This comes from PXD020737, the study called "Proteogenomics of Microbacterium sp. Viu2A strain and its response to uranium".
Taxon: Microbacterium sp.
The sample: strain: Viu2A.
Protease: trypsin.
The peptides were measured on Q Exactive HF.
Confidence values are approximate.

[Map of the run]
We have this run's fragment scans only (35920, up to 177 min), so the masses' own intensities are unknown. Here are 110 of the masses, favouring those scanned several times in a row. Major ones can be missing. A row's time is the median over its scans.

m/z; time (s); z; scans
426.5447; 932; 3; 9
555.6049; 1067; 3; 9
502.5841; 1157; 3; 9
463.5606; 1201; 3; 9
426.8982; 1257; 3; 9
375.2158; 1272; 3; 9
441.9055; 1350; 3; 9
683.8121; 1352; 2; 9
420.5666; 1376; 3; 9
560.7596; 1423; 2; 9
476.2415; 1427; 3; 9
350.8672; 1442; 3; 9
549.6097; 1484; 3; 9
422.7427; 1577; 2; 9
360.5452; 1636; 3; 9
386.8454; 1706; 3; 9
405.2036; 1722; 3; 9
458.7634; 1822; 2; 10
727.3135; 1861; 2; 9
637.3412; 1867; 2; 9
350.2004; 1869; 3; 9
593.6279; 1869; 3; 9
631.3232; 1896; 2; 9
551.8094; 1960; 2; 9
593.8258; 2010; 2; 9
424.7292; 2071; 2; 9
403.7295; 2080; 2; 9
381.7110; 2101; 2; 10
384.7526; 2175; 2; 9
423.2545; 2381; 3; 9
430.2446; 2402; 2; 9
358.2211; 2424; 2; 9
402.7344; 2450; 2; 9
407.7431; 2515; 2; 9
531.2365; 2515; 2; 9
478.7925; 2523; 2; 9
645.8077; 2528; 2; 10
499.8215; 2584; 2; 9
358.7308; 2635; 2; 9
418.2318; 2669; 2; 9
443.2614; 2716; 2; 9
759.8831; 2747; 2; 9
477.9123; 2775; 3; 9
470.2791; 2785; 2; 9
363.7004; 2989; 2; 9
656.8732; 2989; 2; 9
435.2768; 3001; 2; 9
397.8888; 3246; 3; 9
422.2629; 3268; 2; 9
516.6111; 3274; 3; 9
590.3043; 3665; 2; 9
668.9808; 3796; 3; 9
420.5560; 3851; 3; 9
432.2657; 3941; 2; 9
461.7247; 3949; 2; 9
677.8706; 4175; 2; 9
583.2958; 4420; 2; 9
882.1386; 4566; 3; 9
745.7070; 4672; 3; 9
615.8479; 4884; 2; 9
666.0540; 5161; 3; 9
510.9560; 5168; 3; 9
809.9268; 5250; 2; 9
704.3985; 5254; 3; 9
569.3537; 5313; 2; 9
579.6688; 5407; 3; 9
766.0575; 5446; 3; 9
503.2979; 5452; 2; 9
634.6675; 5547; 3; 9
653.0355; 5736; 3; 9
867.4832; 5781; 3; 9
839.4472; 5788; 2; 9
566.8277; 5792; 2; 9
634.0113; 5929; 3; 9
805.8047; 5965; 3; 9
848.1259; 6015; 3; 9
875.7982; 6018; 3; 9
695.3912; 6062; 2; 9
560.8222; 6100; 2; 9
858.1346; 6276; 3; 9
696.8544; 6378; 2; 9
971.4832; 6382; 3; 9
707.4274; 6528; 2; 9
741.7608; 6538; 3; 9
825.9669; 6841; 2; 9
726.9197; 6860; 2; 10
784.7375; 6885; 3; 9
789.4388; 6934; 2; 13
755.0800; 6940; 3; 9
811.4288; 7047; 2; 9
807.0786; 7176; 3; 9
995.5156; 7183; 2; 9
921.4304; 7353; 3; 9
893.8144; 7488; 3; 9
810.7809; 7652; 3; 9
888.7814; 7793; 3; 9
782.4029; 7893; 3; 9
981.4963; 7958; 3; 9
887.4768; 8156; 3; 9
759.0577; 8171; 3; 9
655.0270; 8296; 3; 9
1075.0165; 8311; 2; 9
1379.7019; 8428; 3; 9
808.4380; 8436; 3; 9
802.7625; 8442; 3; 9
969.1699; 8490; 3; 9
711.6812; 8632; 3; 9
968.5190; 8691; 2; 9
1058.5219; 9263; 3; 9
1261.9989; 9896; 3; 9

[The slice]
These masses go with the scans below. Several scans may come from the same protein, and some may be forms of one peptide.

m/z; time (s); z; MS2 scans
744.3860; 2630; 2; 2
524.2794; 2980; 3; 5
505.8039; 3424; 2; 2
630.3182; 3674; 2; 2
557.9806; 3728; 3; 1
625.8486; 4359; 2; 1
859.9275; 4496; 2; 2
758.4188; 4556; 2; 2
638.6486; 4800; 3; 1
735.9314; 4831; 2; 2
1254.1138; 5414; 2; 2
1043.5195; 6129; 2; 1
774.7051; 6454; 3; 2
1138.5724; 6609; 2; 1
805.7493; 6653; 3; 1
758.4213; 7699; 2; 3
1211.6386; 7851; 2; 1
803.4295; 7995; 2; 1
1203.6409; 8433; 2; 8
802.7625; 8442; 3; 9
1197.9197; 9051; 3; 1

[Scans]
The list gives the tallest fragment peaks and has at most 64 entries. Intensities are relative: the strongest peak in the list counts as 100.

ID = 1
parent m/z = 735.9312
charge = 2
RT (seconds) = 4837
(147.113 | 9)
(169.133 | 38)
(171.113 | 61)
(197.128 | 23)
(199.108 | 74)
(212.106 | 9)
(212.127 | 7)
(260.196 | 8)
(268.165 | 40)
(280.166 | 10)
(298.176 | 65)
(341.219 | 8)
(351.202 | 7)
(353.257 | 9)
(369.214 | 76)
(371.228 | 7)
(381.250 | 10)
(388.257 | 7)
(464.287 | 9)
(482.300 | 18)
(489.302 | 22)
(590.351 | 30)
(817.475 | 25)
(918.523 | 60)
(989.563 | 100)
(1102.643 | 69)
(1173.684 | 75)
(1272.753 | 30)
Plausible peptides:
1) TPVALATNLTTQLK (near certain, 99%)
Protein: 23S rRNA (Guanosine(2251)-2'-O)-methyltransferase RlmB (rlmB, A0ACD4B478, Microbacterium maritypicum)
Peak identities: {"y1 +K": 147.113, "y2 +L": 260.196, "y3 +Q": 388.257, "y4 +T": 489.302, "y5 +T": 590.351, "y7 +NL": 817.475, "y8 +T": 918.523, "y9 +A": 989.563, "y10 +L": 1102.643, "y11 +A": 1173.684, "y12 +V": 1272.753, "b2 +TP": 199.108, "b3 +V": 298.176, "b4 +A": 369.214, "b5 +L": 482.300, "y3-NH3": 371.228, "b3-H2O": 280.166, "b4-H2O": 351.202, "b5-H2O": 464.287, "a2": 171.113, "a4": 341.219, "int. PV-CO": 169.133, "int. PV": 197.128, "int. PVA": 268.165, "int. PVAL": 381.250}

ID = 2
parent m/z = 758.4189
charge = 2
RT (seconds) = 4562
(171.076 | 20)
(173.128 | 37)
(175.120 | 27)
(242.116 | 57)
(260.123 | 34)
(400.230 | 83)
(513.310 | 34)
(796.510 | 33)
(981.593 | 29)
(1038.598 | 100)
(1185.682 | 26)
Plausible peptides:
1) STAAFGGQGIILPQR (near certain, 99%)
Protein: 23S rRNA (Guanosine(2251)-2'-O)-methyltransferase RlmB (rlmB, A0ACD4B478, Microbacterium maritypicum)
Peak identities: {"y1 +R": 175.120, "y3 +PQ": 400.230, "y4 +L": 513.310, "y7 +GII": 796.510, "y9 +GQ": 981.593, "y10 +G": 1038.598, "y11 +F": 1185.682, "b3 +STA": 260.123, "b2-H2O": 171.076, "b3-H2O": 242.116}

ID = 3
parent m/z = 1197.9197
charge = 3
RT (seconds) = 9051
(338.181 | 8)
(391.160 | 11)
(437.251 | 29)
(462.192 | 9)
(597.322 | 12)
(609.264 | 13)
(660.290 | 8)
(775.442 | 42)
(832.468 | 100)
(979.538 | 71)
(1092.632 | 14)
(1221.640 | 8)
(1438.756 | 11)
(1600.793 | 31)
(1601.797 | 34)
Plausible peptides:
1) DGAFFAPTVLADVTPEM(+15.99)NVYSEELFGPAAVVYR (very likely, 90%)
Protein: NAD-dependent succinate-semialdehyde dehydrogenase (F6W70_03230, A0AAD3X368, Microbacterium maritypicum)
Peak identities: {"y2 +YR": 338.181, "y3 +V": 437.251, "y7": 775.442, "y8 +G": 832.468, "y9 +F": 979.538, "y10 +L": 1092.632, "y11 +E": 1221.640, "y14 +YSE": 1600.793, "b4": 391.160, "b6 +FA": 609.264, "int. PTVLAD": 597.322, "y14 isotope": 1601.797}

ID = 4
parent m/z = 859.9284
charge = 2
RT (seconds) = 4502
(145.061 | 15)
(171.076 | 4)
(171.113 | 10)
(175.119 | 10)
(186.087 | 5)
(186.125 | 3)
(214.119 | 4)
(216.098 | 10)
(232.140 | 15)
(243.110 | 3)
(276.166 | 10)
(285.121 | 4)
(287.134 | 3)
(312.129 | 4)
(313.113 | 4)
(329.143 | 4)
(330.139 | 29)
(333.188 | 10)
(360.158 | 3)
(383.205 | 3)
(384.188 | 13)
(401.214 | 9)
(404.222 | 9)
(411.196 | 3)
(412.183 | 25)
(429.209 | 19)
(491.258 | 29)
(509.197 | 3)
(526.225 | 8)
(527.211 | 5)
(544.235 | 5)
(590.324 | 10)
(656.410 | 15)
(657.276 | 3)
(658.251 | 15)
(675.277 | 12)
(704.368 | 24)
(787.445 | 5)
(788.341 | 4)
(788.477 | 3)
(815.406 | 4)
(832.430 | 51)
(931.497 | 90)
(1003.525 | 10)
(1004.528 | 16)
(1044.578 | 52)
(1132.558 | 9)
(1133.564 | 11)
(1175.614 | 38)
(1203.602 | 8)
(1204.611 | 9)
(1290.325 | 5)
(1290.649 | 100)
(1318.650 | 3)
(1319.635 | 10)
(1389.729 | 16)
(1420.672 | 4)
Plausible peptides:
1) SGANVDMIVQNVSATGR (near certain, 99%)
Protein: Aspartate kinase (NMQ05_13965, A0ACD4B3Z8, Microbacterium maritypicum)
Peak identities: {"y1 +R": 175.119, "y2 +G": 232.140, "y3 +T": 333.188, "y4 +A": 404.222, "y5 +S": 491.258, "y6 +V": 590.324, "y7 +N": 704.368, "y8 +Q": 832.430, "y9 +V": 931.497, "y10 +I": 1044.578, "y11 +M": 1175.614, "y12 +D": 1290.649, "b2 +SG": 145.061, "b3 +A": 216.098, "b4 +N": 330.139, "b5 +V": 429.209, "b6 +D": 544.235, "b7 +M": 675.277, "y8-NH3": 815.406, "b4-H2O": 312.129, "b4-NH3": 313.113, "b5-H2O": 411.196, "b5-NH3": 412.183, "b6-H2O": 526.225, "b6-NH3": 527.211, "b7-NH3": 658.251, "a5": 401.214, "int. AN": 186.087, "int. NV-CO": 186.125, "int. NV": 214.119, "int. QN": 243.110, "int. NVD": 329.143, "int. DMI": 360.158}

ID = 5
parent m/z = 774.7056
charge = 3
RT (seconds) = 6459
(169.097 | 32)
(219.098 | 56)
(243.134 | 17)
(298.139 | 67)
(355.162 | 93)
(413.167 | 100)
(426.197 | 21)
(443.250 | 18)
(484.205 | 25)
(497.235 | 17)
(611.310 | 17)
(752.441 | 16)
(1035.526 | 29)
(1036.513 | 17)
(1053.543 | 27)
Plausible peptides:
1) LSLEPVLDDAPAADAAPAEDAAAE (toss-up, 60%)
Protein: Polyribonucleotide nucleotidyltransferase (pnp, A0A4Y4B6L8, Microbacterium maritypicum), if the peptide is right
Peak identities: {"y2 +AE": 219.098, "b4": 443.250, "b7 +PVL": 752.441, "b10 +DDA": 1053.543, "b10-H2O": 1035.526, "int. PAE": 298.139, "int. DAPA": 355.162, "int. PAED": 413.167, "int. PAADA": 426.197, "int. PAEDA": 484.205, "int. PAADAA": 497.235}

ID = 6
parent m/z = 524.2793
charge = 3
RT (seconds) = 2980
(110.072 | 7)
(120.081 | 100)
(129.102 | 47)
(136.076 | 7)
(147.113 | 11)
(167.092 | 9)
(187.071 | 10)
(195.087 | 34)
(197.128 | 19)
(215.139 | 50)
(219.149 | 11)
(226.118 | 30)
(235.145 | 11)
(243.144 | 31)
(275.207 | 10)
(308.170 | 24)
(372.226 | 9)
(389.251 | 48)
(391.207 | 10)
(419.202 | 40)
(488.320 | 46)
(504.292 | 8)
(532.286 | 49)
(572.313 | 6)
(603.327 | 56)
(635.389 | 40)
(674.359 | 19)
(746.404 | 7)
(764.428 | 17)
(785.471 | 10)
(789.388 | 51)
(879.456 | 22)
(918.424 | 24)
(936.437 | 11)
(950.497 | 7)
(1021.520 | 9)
Plausible peptides:
1) ELGHLAADEFVNKK (near certain, 99%)
Protein: NAD-dependent succinate-semialdehyde dehydrogenase (F6W70_03230, A0AAD3X368, Microbacterium maritypicum)
Peak identities: {"y1 +K": 147.113, "y2 +K": 275.207, "y3 +N": 389.251, "y4 +V": 488.320, "y5 +F": 635.389, "y6 +E": 764.428, "y7 +D": 879.456, "y8 +A": 950.497, "y9 +A": 1021.520, "b9": 936.437, "y1-H2O": 129.102, "y3-NH3": 372.226, "b4-H2O": 419.202, "b5-H2O": 532.286, "b6-H2O": 603.327, "b7-H2O": 674.359, "b8-H2O": 789.388, "b9-H2O": 918.424, "a2": 215.139, "int. GH-CO": 167.092, "int. AD": 187.071, "int. GH": 195.087, "int. NK": 243.144, "int. LGH": 308.170, "immonium H": 110.072, "immonium F": 120.081}

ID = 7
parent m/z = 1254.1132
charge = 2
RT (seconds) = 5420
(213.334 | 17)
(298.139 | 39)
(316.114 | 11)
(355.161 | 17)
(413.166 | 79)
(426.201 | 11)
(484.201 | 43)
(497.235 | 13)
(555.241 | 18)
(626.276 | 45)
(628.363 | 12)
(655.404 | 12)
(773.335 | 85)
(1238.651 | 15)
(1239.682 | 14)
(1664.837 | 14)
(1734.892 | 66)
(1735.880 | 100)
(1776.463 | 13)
Plausible peptides:
1) GKLSLEPVLDDAPAADAAPAEDAAAE (toss-up, 60%)
Protein: Polyribonucleotide nucleotidyltransferase (pnp, A0A4Y4B6L8, Microbacterium maritypicum), if the peptide is right
Peak identities: {"y8": 773.335, "b6": 628.363, "b12": 1238.651, "b18": 1734.892, "int. PAE": 298.139, "int. AED": 316.114, "int. DAPA": 355.161, "int. PAED": 413.166, "int. PAADA": 426.201, "int. PAEDA": 484.201, "int. PAADAA": 497.235, "int. PAEDAA": 555.241}

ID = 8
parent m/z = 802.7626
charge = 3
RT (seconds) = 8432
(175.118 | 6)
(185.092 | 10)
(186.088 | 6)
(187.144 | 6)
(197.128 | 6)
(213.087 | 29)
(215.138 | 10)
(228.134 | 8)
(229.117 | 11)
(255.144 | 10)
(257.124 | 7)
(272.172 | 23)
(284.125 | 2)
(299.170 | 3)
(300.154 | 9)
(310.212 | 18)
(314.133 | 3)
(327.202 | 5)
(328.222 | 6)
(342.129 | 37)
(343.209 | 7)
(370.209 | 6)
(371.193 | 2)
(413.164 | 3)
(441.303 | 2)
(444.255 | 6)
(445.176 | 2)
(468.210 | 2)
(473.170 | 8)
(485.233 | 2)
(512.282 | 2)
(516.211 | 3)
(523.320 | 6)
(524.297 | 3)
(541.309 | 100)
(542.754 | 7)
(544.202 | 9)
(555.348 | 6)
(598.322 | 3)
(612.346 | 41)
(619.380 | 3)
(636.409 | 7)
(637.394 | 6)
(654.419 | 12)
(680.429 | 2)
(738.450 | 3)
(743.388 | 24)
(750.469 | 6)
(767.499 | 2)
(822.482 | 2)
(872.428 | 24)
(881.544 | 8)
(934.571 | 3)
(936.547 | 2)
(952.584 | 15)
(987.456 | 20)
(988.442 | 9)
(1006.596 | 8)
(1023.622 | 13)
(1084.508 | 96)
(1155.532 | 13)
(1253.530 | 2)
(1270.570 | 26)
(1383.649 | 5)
Plausible peptides:
1) LTILNVLNAAIDAPDEMAPTAPR (near certain, 99%)
Protein: Polyribonucleotide nucleotidyltransferase (pnp, A0A4Y4B6L8, Microbacterium maritypicum)
Peak identities: {"y1 +R": 175.118, "y2 +P": 272.172, "y3 +A": 343.209, "y4 +T": 444.255, "y5 +P": 541.309, "y6 +A": 612.346, "y7 +M": 743.388, "y8 +E": 872.428, "y9 +D": 987.456, "y10 +P": 1084.508, "y10^2+": 542.754, "y11 +A": 1155.532, "y12 +D": 1270.570, "y13 +I": 1383.649, "b2 +LT": 215.138, "b3 +I": 328.222, "b4 +L": 441.303, "b5 +N": 555.348, "b6 +V": 654.419, "b7 +L": 767.499, "b8 +N": 881.544, "b9 +A": 952.584, "b10 +A": 1023.622, "y2-NH3": 255.144, "y12-NH3": 1253.530, "b2-H2O": 197.128, "b3-H2O": 310.212, "b6-H2O": 636.409, "b6-NH3": 637.394, "b7-NH3": 750.469, "b9-H2O": 934.571, "b10-NH3": 1006.596, "a2": 187.144, "int. PD-CO": 185.092, "int. NA": 186.088, "int. PD": 213.087, "int. LN": 228.134, "int. ID": 229.117, "int. NAA": 257.124, "int. DAP": 284.125, "int. LNA": 299.170, "int. AID": 300.154, "int. LNV": 327.202, "int. PDE": 342.129, "int. LNAA": 370.209, "int. AAID": 371.193, "int. APDE": 413.164, "int. PDEM": 473.170}

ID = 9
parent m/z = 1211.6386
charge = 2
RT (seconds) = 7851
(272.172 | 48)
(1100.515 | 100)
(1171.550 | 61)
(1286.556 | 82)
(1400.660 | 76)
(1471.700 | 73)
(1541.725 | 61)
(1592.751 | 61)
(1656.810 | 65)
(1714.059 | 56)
Compared with scan 8, the neutral mass is about 16.00 Da heavier. Shared peaks include that scan's y2. Shifted by that mass: that scan's y10 to 1100.515, y11 to 1171.550, y12 to 1286.556.
Plausible peptides:
1) LTILNVLNAAIDAPDEM(+15.99)APTAPR (toss-up, 60%)
Protein: Polyribonucleotide nucleotidyltransferase (pnp, A0A4Y4B6L8, Microbacterium maritypicum), if the peptide is right
Peak identities: {"y2 +PR": 272.172, "y10": 1100.515, "y11 +A": 1171.550, "y12 +D": 1286.556, "y15 +AAI": 1541.725}

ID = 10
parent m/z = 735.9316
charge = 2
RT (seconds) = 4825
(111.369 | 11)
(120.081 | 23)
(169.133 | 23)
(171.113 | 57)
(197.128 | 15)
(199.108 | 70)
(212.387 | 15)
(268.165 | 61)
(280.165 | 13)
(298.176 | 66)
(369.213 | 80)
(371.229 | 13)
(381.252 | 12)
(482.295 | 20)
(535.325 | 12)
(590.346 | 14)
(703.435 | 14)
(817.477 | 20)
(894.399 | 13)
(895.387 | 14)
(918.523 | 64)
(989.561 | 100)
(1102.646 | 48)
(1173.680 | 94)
The same precursor as scan 1 and at about the same time. Shared peaks include scan 1's b4, b5, y5, y7, y8, y9, y10 and y11.
Plausible peptides:
1) TPVALATNLTTQLK (near certain, 99%)
Protein: 23S rRNA (Guanosine(2251)-2'-O)-methyltransferase RlmB (rlmB, A0ACD4B478, Microbacterium maritypicum)
Peak identities: {"y5": 590.346, "y6 +L": 703.435, "y7 +N": 817.477, "y8 +T": 918.523, "y9 +A": 989.561, "y10 +L": 1102.646, "y11 +A": 1173.680, "b2 +TP": 199.108, "b3 +V": 298.176, "b4 +A": 369.213, "b5 +L": 482.295, "y3-NH3": 371.229, "b3-H2O": 280.165, "b6-H2O": 535.325, "a2": 171.113, "int. PV-CO": 169.133, "int. PV": 197.128, "int. PVA": 268.165, "int. PVAL": 381.252}

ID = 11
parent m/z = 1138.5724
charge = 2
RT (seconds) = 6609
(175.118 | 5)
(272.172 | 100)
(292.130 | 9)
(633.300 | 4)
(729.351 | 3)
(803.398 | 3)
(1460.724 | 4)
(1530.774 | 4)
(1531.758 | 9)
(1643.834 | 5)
Plausible peptides:
1) GAYQNVLATNEQIATMIADPR (very likely, 90%)
Protein: NAD-dependent succinate-semialdehyde dehydrogenase (F6W70_03230, A0AAD3X368, Microbacterium maritypicum)
Peak identities: {"y1 +R": 175.118, "y2 +P": 272.172, "y7": 803.398, "y14": 1530.774, "y15 +L": 1643.834, "b3 +GAY": 292.130, "b6 +QNV": 633.300, "b7-NH3": 729.351}

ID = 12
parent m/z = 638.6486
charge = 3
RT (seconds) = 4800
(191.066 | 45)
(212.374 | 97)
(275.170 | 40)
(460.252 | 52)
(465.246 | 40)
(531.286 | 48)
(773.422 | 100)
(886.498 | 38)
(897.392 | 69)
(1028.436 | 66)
Plausible peptides:
1) LDHVSSEEMLELAANGAK (very likely, 90%)
Protein: Aspartate kinase (NMQ05_13965, A0ACD4B3Z8, Microbacterium maritypicum)
Peak identities: {"y3 +GAK": 275.170, "y5 +AN": 460.252, "y6 +A": 531.286, "y8 +EL": 773.422, "y9 +L": 886.498, "b4": 465.246, "b8": 897.392, "b9 +M": 1028.436}

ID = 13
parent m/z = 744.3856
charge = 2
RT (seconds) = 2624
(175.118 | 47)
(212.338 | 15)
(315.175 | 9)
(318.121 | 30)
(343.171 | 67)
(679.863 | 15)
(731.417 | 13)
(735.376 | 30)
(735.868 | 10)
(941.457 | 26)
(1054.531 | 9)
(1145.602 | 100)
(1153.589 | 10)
Plausible peptides:
1) EGRPSTEAILVC(+57.02)R (very likely, 90%)
Protein: Polyribonucleotide nucleotidyltransferase (pnp, A0A4Y4B6L8, Microbacterium maritypicum)
Peak identities: {"y1 +R": 175.118, "y6": 731.417, "y10": 1145.602, "y12^2+ +GR": 679.863, "b3 +EGR": 343.171, "b9": 941.457, "b10 +L": 1054.531, "y2-NH3": 318.121, "a3": 315.175, "p-H2O^2+": 735.376, "p-NH3^2+": 735.868}

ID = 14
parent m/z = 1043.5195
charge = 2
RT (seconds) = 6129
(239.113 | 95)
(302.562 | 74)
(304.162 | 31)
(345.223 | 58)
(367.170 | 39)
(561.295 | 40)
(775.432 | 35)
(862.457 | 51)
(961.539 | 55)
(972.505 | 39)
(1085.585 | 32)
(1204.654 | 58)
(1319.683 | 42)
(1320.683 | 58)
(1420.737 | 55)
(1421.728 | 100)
Plausible peptides:
1) LSSSSGFTDSGVVSTITDLGR (very likely, 90%)
Protein: Beta-lactamase family protein (F6W70_00545, A0AAD3X2K9, Microbacterium maritypicum)
Peak identities: {"y3 +LGR": 345.223, "y5 +TD": 561.295, "y7 +TI": 775.432, "y8 +S": 862.457, "y9 +V": 961.539, "y12 +SGV": 1204.654, "y13 +D": 1319.683, "y14 +T": 1420.737, "y13 isotope": 1320.683}

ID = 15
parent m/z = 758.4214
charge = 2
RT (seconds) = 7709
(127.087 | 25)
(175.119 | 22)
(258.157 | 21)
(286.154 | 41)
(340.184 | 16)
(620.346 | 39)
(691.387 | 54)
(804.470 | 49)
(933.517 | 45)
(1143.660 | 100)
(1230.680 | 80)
Plausible peptides:
1) VWSPLELAGFGLAR (near certain, 99%)
Protein: Beta-lactamase family protein (F6W70_00545, A0AAD3X2K9, Microbacterium maritypicum)
Peak identities: {"y1 +R": 175.119, "y6": 620.346, "y7 +A": 691.387, "y8 +L": 804.470, "y9 +E": 933.517, "y11 +PL": 1143.660, "y12 +S": 1230.680, "b2 +VW": 286.154, "a2": 258.157, "int. PLE": 340.184}

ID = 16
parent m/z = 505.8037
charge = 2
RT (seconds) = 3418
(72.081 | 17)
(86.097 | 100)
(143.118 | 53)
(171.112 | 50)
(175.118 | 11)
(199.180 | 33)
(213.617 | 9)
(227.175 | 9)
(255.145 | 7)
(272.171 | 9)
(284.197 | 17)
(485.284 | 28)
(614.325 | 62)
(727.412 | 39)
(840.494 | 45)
Plausible peptides:
1) AVLLEVNPR (near certain, 99%)
Protein: ATP-grasp domain-containing protein (F6W70_14220, A0AAD3ZYL4, Microbacterium maritypicum)
Peak identities: {"y1 +R": 175.118, "y2 +P": 272.171, "y4 +VN": 485.284, "y5 +E": 614.325, "y6 +L": 727.412, "y7 +L": 840.494, "b2 +AV": 171.112, "b3 +L": 284.197, "y2-NH3": 255.145, "a2": 143.118, "int. LL-CO": 199.180, "int. LL": 227.175, "immonium V": 72.081, "immonium L/I": 86.097}

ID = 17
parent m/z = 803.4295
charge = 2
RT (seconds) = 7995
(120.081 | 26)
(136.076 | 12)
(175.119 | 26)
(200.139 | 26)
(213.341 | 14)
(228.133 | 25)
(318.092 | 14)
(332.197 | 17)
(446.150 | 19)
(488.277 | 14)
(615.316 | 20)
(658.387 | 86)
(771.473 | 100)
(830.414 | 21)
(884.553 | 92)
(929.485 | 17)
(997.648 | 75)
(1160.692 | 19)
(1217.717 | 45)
Plausible peptides:
1) DSDAGYLLLGLALER (near certain, 99%)
Protein: Beta-lactamase family protein (F6W70_00545, A0AAD3X2K9, Microbacterium maritypicum)
Peak identities: {"y1 +R": 175.119, "y4 +ALE": 488.277, "y6 +GL": 658.387, "y7 +L": 771.473, "y8 +L": 884.553, "y9 +L": 997.648, "y10 +Y": 1160.692, "y11 +G": 1217.717, "b3 +DSD": 318.092, "b5 +AG": 446.150, "immonium Y": 136.076}

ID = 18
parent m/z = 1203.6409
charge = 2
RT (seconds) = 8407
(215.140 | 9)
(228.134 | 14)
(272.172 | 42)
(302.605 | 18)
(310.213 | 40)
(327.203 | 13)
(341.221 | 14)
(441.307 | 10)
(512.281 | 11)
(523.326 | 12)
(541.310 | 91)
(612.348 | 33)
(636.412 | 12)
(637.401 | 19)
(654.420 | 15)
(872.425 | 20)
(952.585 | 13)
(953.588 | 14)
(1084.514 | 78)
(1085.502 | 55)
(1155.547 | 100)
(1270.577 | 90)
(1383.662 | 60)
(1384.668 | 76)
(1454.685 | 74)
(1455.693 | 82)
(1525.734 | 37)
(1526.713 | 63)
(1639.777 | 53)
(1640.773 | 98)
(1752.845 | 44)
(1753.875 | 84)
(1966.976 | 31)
Same neutral mass as scan 8, at another charge and at about the same time. Recurring here: scan 8's y2, y5, y6, y8, y10, y11, y12 and y13.
Plausible peptides:
1) LTILNVLNAAIDAPDEMAPTAPR (near certain, 99%)
Protein: Polyribonucleotide nucleotidyltransferase (pnp, A0A4Y4B6L8, Microbacterium maritypicum)
Peak identities: {"y2 +PR": 272.172, "y5 +PTA": 541.310, "y6 +A": 612.348, "y8 +EM": 872.425, "y10 +PD": 1084.514, "y11 +A": 1155.547, "y12 +D": 1270.577, "y13 +I": 1383.662, "y14 +A": 1454.685, "y15 +A": 1525.734, "y16 +N": 1639.777, "b2 +LT": 215.140, "b4 +IL": 441.307, "b6 +NV": 654.420, "b9 +LNA": 952.585, "b3-H2O": 310.213, "b6-H2O": 636.412, "int. LN": 228.134, "int. LNV": 327.203, "int. ILN": 341.221, "b9 isotope": 953.588, "y13 isotope": 1384.668, "y14 isotope": 1455.693, "y16 isotope": 1640.773}

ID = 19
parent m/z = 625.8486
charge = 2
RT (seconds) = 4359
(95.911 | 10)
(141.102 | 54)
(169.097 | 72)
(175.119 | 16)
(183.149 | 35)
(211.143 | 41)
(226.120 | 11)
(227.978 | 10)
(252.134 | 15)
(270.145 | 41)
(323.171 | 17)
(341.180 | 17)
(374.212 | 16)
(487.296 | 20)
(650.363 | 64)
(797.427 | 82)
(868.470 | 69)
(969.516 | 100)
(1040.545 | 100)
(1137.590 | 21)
Plausible peptides:
1) IPATAFYIAQR (near certain, 99%)
Protein: 23S rRNA (Guanosine(2251)-2'-O)-methyltransferase RlmB (rlmB, A0ACD4B478, Microbacterium maritypicum)
Peak identities: {"y1 +R": 175.119, "y3 +AQ": 374.212, "y4 +I": 487.296, "y5 +Y": 650.363, "y6 +F": 797.427, "y7 +A": 868.470, "y8 +T": 969.516, "y9 +A": 1040.545, "y10 +P": 1137.590, "b2 +IP": 211.143, "a2": 183.149, "int. PA-CO": 141.102, "int. PA": 169.097, "int. PAT-H2O": 252.134, "int. PAT": 270.145, "int. PATA": 341.180}

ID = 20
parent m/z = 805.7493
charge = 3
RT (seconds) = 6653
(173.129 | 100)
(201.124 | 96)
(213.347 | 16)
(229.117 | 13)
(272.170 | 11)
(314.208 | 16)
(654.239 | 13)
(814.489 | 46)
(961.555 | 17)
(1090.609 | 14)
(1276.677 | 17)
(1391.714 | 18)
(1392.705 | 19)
Plausible peptides:
1) TVLAGPDAEAVDWEFPVFAKPR (very likely, 90%)
Protein: ATP-grasp domain-containing protein (F6W70_14220, A0AAD3ZYL4, Microbacterium maritypicum)
Peak identities: {"y2 +PR": 272.170, "y7": 814.489, "y8 +F": 961.555, "y9 +E": 1090.609, "y10 +W": 1276.677, "y11 +D": 1391.714, "b2 +TV": 201.124, "b3 +L": 314.208, "a2": 173.129}

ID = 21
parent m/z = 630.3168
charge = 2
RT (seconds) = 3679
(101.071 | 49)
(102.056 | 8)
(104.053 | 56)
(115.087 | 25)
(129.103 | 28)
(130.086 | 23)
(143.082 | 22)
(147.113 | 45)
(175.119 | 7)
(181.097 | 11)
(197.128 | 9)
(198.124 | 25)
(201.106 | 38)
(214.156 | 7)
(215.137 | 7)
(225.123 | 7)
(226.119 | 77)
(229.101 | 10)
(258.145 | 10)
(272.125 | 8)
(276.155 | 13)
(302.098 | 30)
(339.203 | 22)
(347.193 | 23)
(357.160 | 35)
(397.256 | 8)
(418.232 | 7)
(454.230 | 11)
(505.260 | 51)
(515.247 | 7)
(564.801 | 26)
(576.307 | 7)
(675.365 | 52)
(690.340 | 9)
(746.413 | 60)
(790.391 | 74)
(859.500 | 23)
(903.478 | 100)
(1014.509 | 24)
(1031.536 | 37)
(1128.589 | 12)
Plausible peptides:
1) MPQLDGISAAEK (near certain, 99%)
Protein: Response regulator (NMQ05_09030, A0ACD4BCA7, Microbacterium maritypicum)
Peak identities: {"y1 +K": 147.113, "y2 +E": 276.155, "y3 +A": 347.193, "y4 +A": 418.232, "y5 +S": 505.260, "y7 +GI": 675.365, "y8 +D": 790.391, "y9 +L": 903.478, "y10 +Q": 1031.536, "y11 +P": 1128.589, "y11^2+": 564.801, "b2 +MP": 229.101, "b3 +Q": 357.160, "y1-H2O": 129.103, "y1-NH3": 130.086, "y2-H2O": 258.145, "y10-NH3": 1014.509, "a2": 201.106, "int. PQ-CO": 198.124, "int. PQ": 226.119, "int. PQL": 339.203, "int. PQLD": 454.230, "immonium Q": 101.071, "immonium E": 102.056, "immonium M": 104.053}
Apparently also in the isolation window: AAEELGINISSR (2+), giving b2 143.082, y1 175.119, b3 272.125, y5 576.307, y7 746.413, y8 859.500

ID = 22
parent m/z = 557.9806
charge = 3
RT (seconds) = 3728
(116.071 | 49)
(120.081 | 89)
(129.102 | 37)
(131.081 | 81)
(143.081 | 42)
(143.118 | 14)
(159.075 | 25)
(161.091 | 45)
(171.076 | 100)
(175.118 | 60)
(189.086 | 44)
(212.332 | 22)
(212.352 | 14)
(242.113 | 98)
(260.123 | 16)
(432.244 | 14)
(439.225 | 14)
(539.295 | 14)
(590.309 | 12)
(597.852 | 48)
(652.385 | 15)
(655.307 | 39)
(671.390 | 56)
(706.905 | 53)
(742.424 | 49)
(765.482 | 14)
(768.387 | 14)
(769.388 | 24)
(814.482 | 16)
Plausible peptides:
1) STAAFGGQGIILPQRR (very likely, 90%)
Protein: 23S rRNA (Guanosine(2251)-2'-O)-methyltransferase RlmB (rlmB, A0ACD4B478, Microbacterium maritypicum)
Peak identities: {"y1 +R": 175.118, "y11^2+": 597.852, "y12^2+ +F": 671.390, "y13^2+ +A": 706.905, "y14^2+ +A": 742.424, "b2 +ST": 189.086, "b3 +A": 260.123, "y5-NH3": 652.385, "b2-H2O": 171.076, "b3-H2O": 242.113, "a2": 161.091, "int. AA": 143.081, "immonium F": 120.081}

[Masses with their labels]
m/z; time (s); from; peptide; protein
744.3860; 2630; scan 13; EGRPSTEAILVC(+57.02)R; pnp
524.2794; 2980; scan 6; ELGHLAADEFVNKK; NAD-dependent succinate-semialdehyde dehydrogenase (A0AAD3X368)
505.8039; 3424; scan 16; AVLLEVNPR; ATP-grasp domain-containing protein (A0AAD3ZYL4)
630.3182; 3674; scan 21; MPQLDGISAAEK; Response regulator (A0ACD4BCA7)
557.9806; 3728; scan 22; STAAFGGQGIILPQRR; rlmB
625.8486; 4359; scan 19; IPATAFYIAQR; rlmB
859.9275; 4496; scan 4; SGANVDMIVQNVSATGR; Aspartate kinase (A0ACD4B3Z8)
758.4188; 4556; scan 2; STAAFGGQGIILPQR; rlmB
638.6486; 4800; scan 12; LDHVSSEEMLELAANGAK; Aspartate kinase (A0ACD4B3Z8)
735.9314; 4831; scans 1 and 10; TPVALATNLTTQLK; rlmB
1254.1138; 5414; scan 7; GKLSLEPVLDDAPAADAAPAEDAAAE (uncertain); pnp, if the peptide is right
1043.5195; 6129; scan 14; LSSSSGFTDSGVVSTITDLGR; Beta-lactamase family protein (A0AAD3X2K9)
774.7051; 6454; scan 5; LSLEPVLDDAPAADAAPAEDAAAE (uncertain); pnp, if the peptide is right
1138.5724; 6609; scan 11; GAYQNVLATNEQIATMIADPR; NAD-dependent succinate-semialdehyde dehydrogenase (A0AAD3X368)
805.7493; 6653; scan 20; TVLAGPDAEAVDWEFPVFAKPR; ATP-grasp domain-containing protein (A0AAD3ZYL4)
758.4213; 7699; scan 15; VWSPLELAGFGLAR; Beta-lactamase family protein (A0AAD3X2K9)
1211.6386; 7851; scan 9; LTILNVLNAAIDAPDEM(+15.99)APTAPR (uncertain); pnp, if the peptide is right
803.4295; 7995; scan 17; DSDAGYLLLGLALER; Beta-lactamase family protein (A0AAD3X2K9)
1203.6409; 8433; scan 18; LTILNVLNAAIDAPDEMAPTAPR; pnp
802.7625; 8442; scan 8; LTILNVLNAAIDAPDEMAPTAPR; pnp
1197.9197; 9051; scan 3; DGAFFAPTVLADVTPEM(+15.99)NVYSEELFGPAAVVYR; NAD-dependent succinate-semialdehyde dehydrogenase (A0AAD3X368)

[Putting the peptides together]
- Scans 1, 2, 10, 19 and 22: 4 peptides of 23S rRNA (Guanosine(2251)-2'-O)-methyltransferase RlmB (rlmB, A0ACD4B478, Microbacterium maritypicum). These scans cover residues 106-116, 204-219 and 238-251 of its 337 residues.
- Scans 3, 6 and 11: 3 peptides of NAD-dependent succinate-semialdehyde dehydrogenase (F6W70_03230, A0AAD3X368, Microbacterium maritypicum). These scans cover residues 181-201, 337-369 and 436-449 of its 454 residues.
- Scans 4 and 12: 2 peptides of Aspartate kinase (NMQ05_13965, A0ACD4B3Z8, Microbacterium maritypicum). These scans cover residues 193-210 and 296-312 of its 426 residues.
- Scans 8, 13 and 18: 2 peptides of Polyribonucleotide nucleotidyltransferase (pnp, A0A4Y4B6L8, Microbacterium maritypicum). These scans cover residues 89-101 and 576-598 of its 758 residues. Scans 5, 7 and 9 may belong here too.
- Scans 14, 15 and 17: 3 peptides of Beta-lactamase family protein (F6W70_00545, A0AAD3X2K9, Microbacterium maritypicum). These scans cover residues 175-188, 199-213 and 275-295 of its 430 residues.
- Scans 16 and 20: 2 peptides of ATP-grasp domain-containing protein (F6W70_14220, A0AAD3ZYL4, Microbacterium maritypicum). These scans cover residues 130-151 and 256-264 of its 329 residues.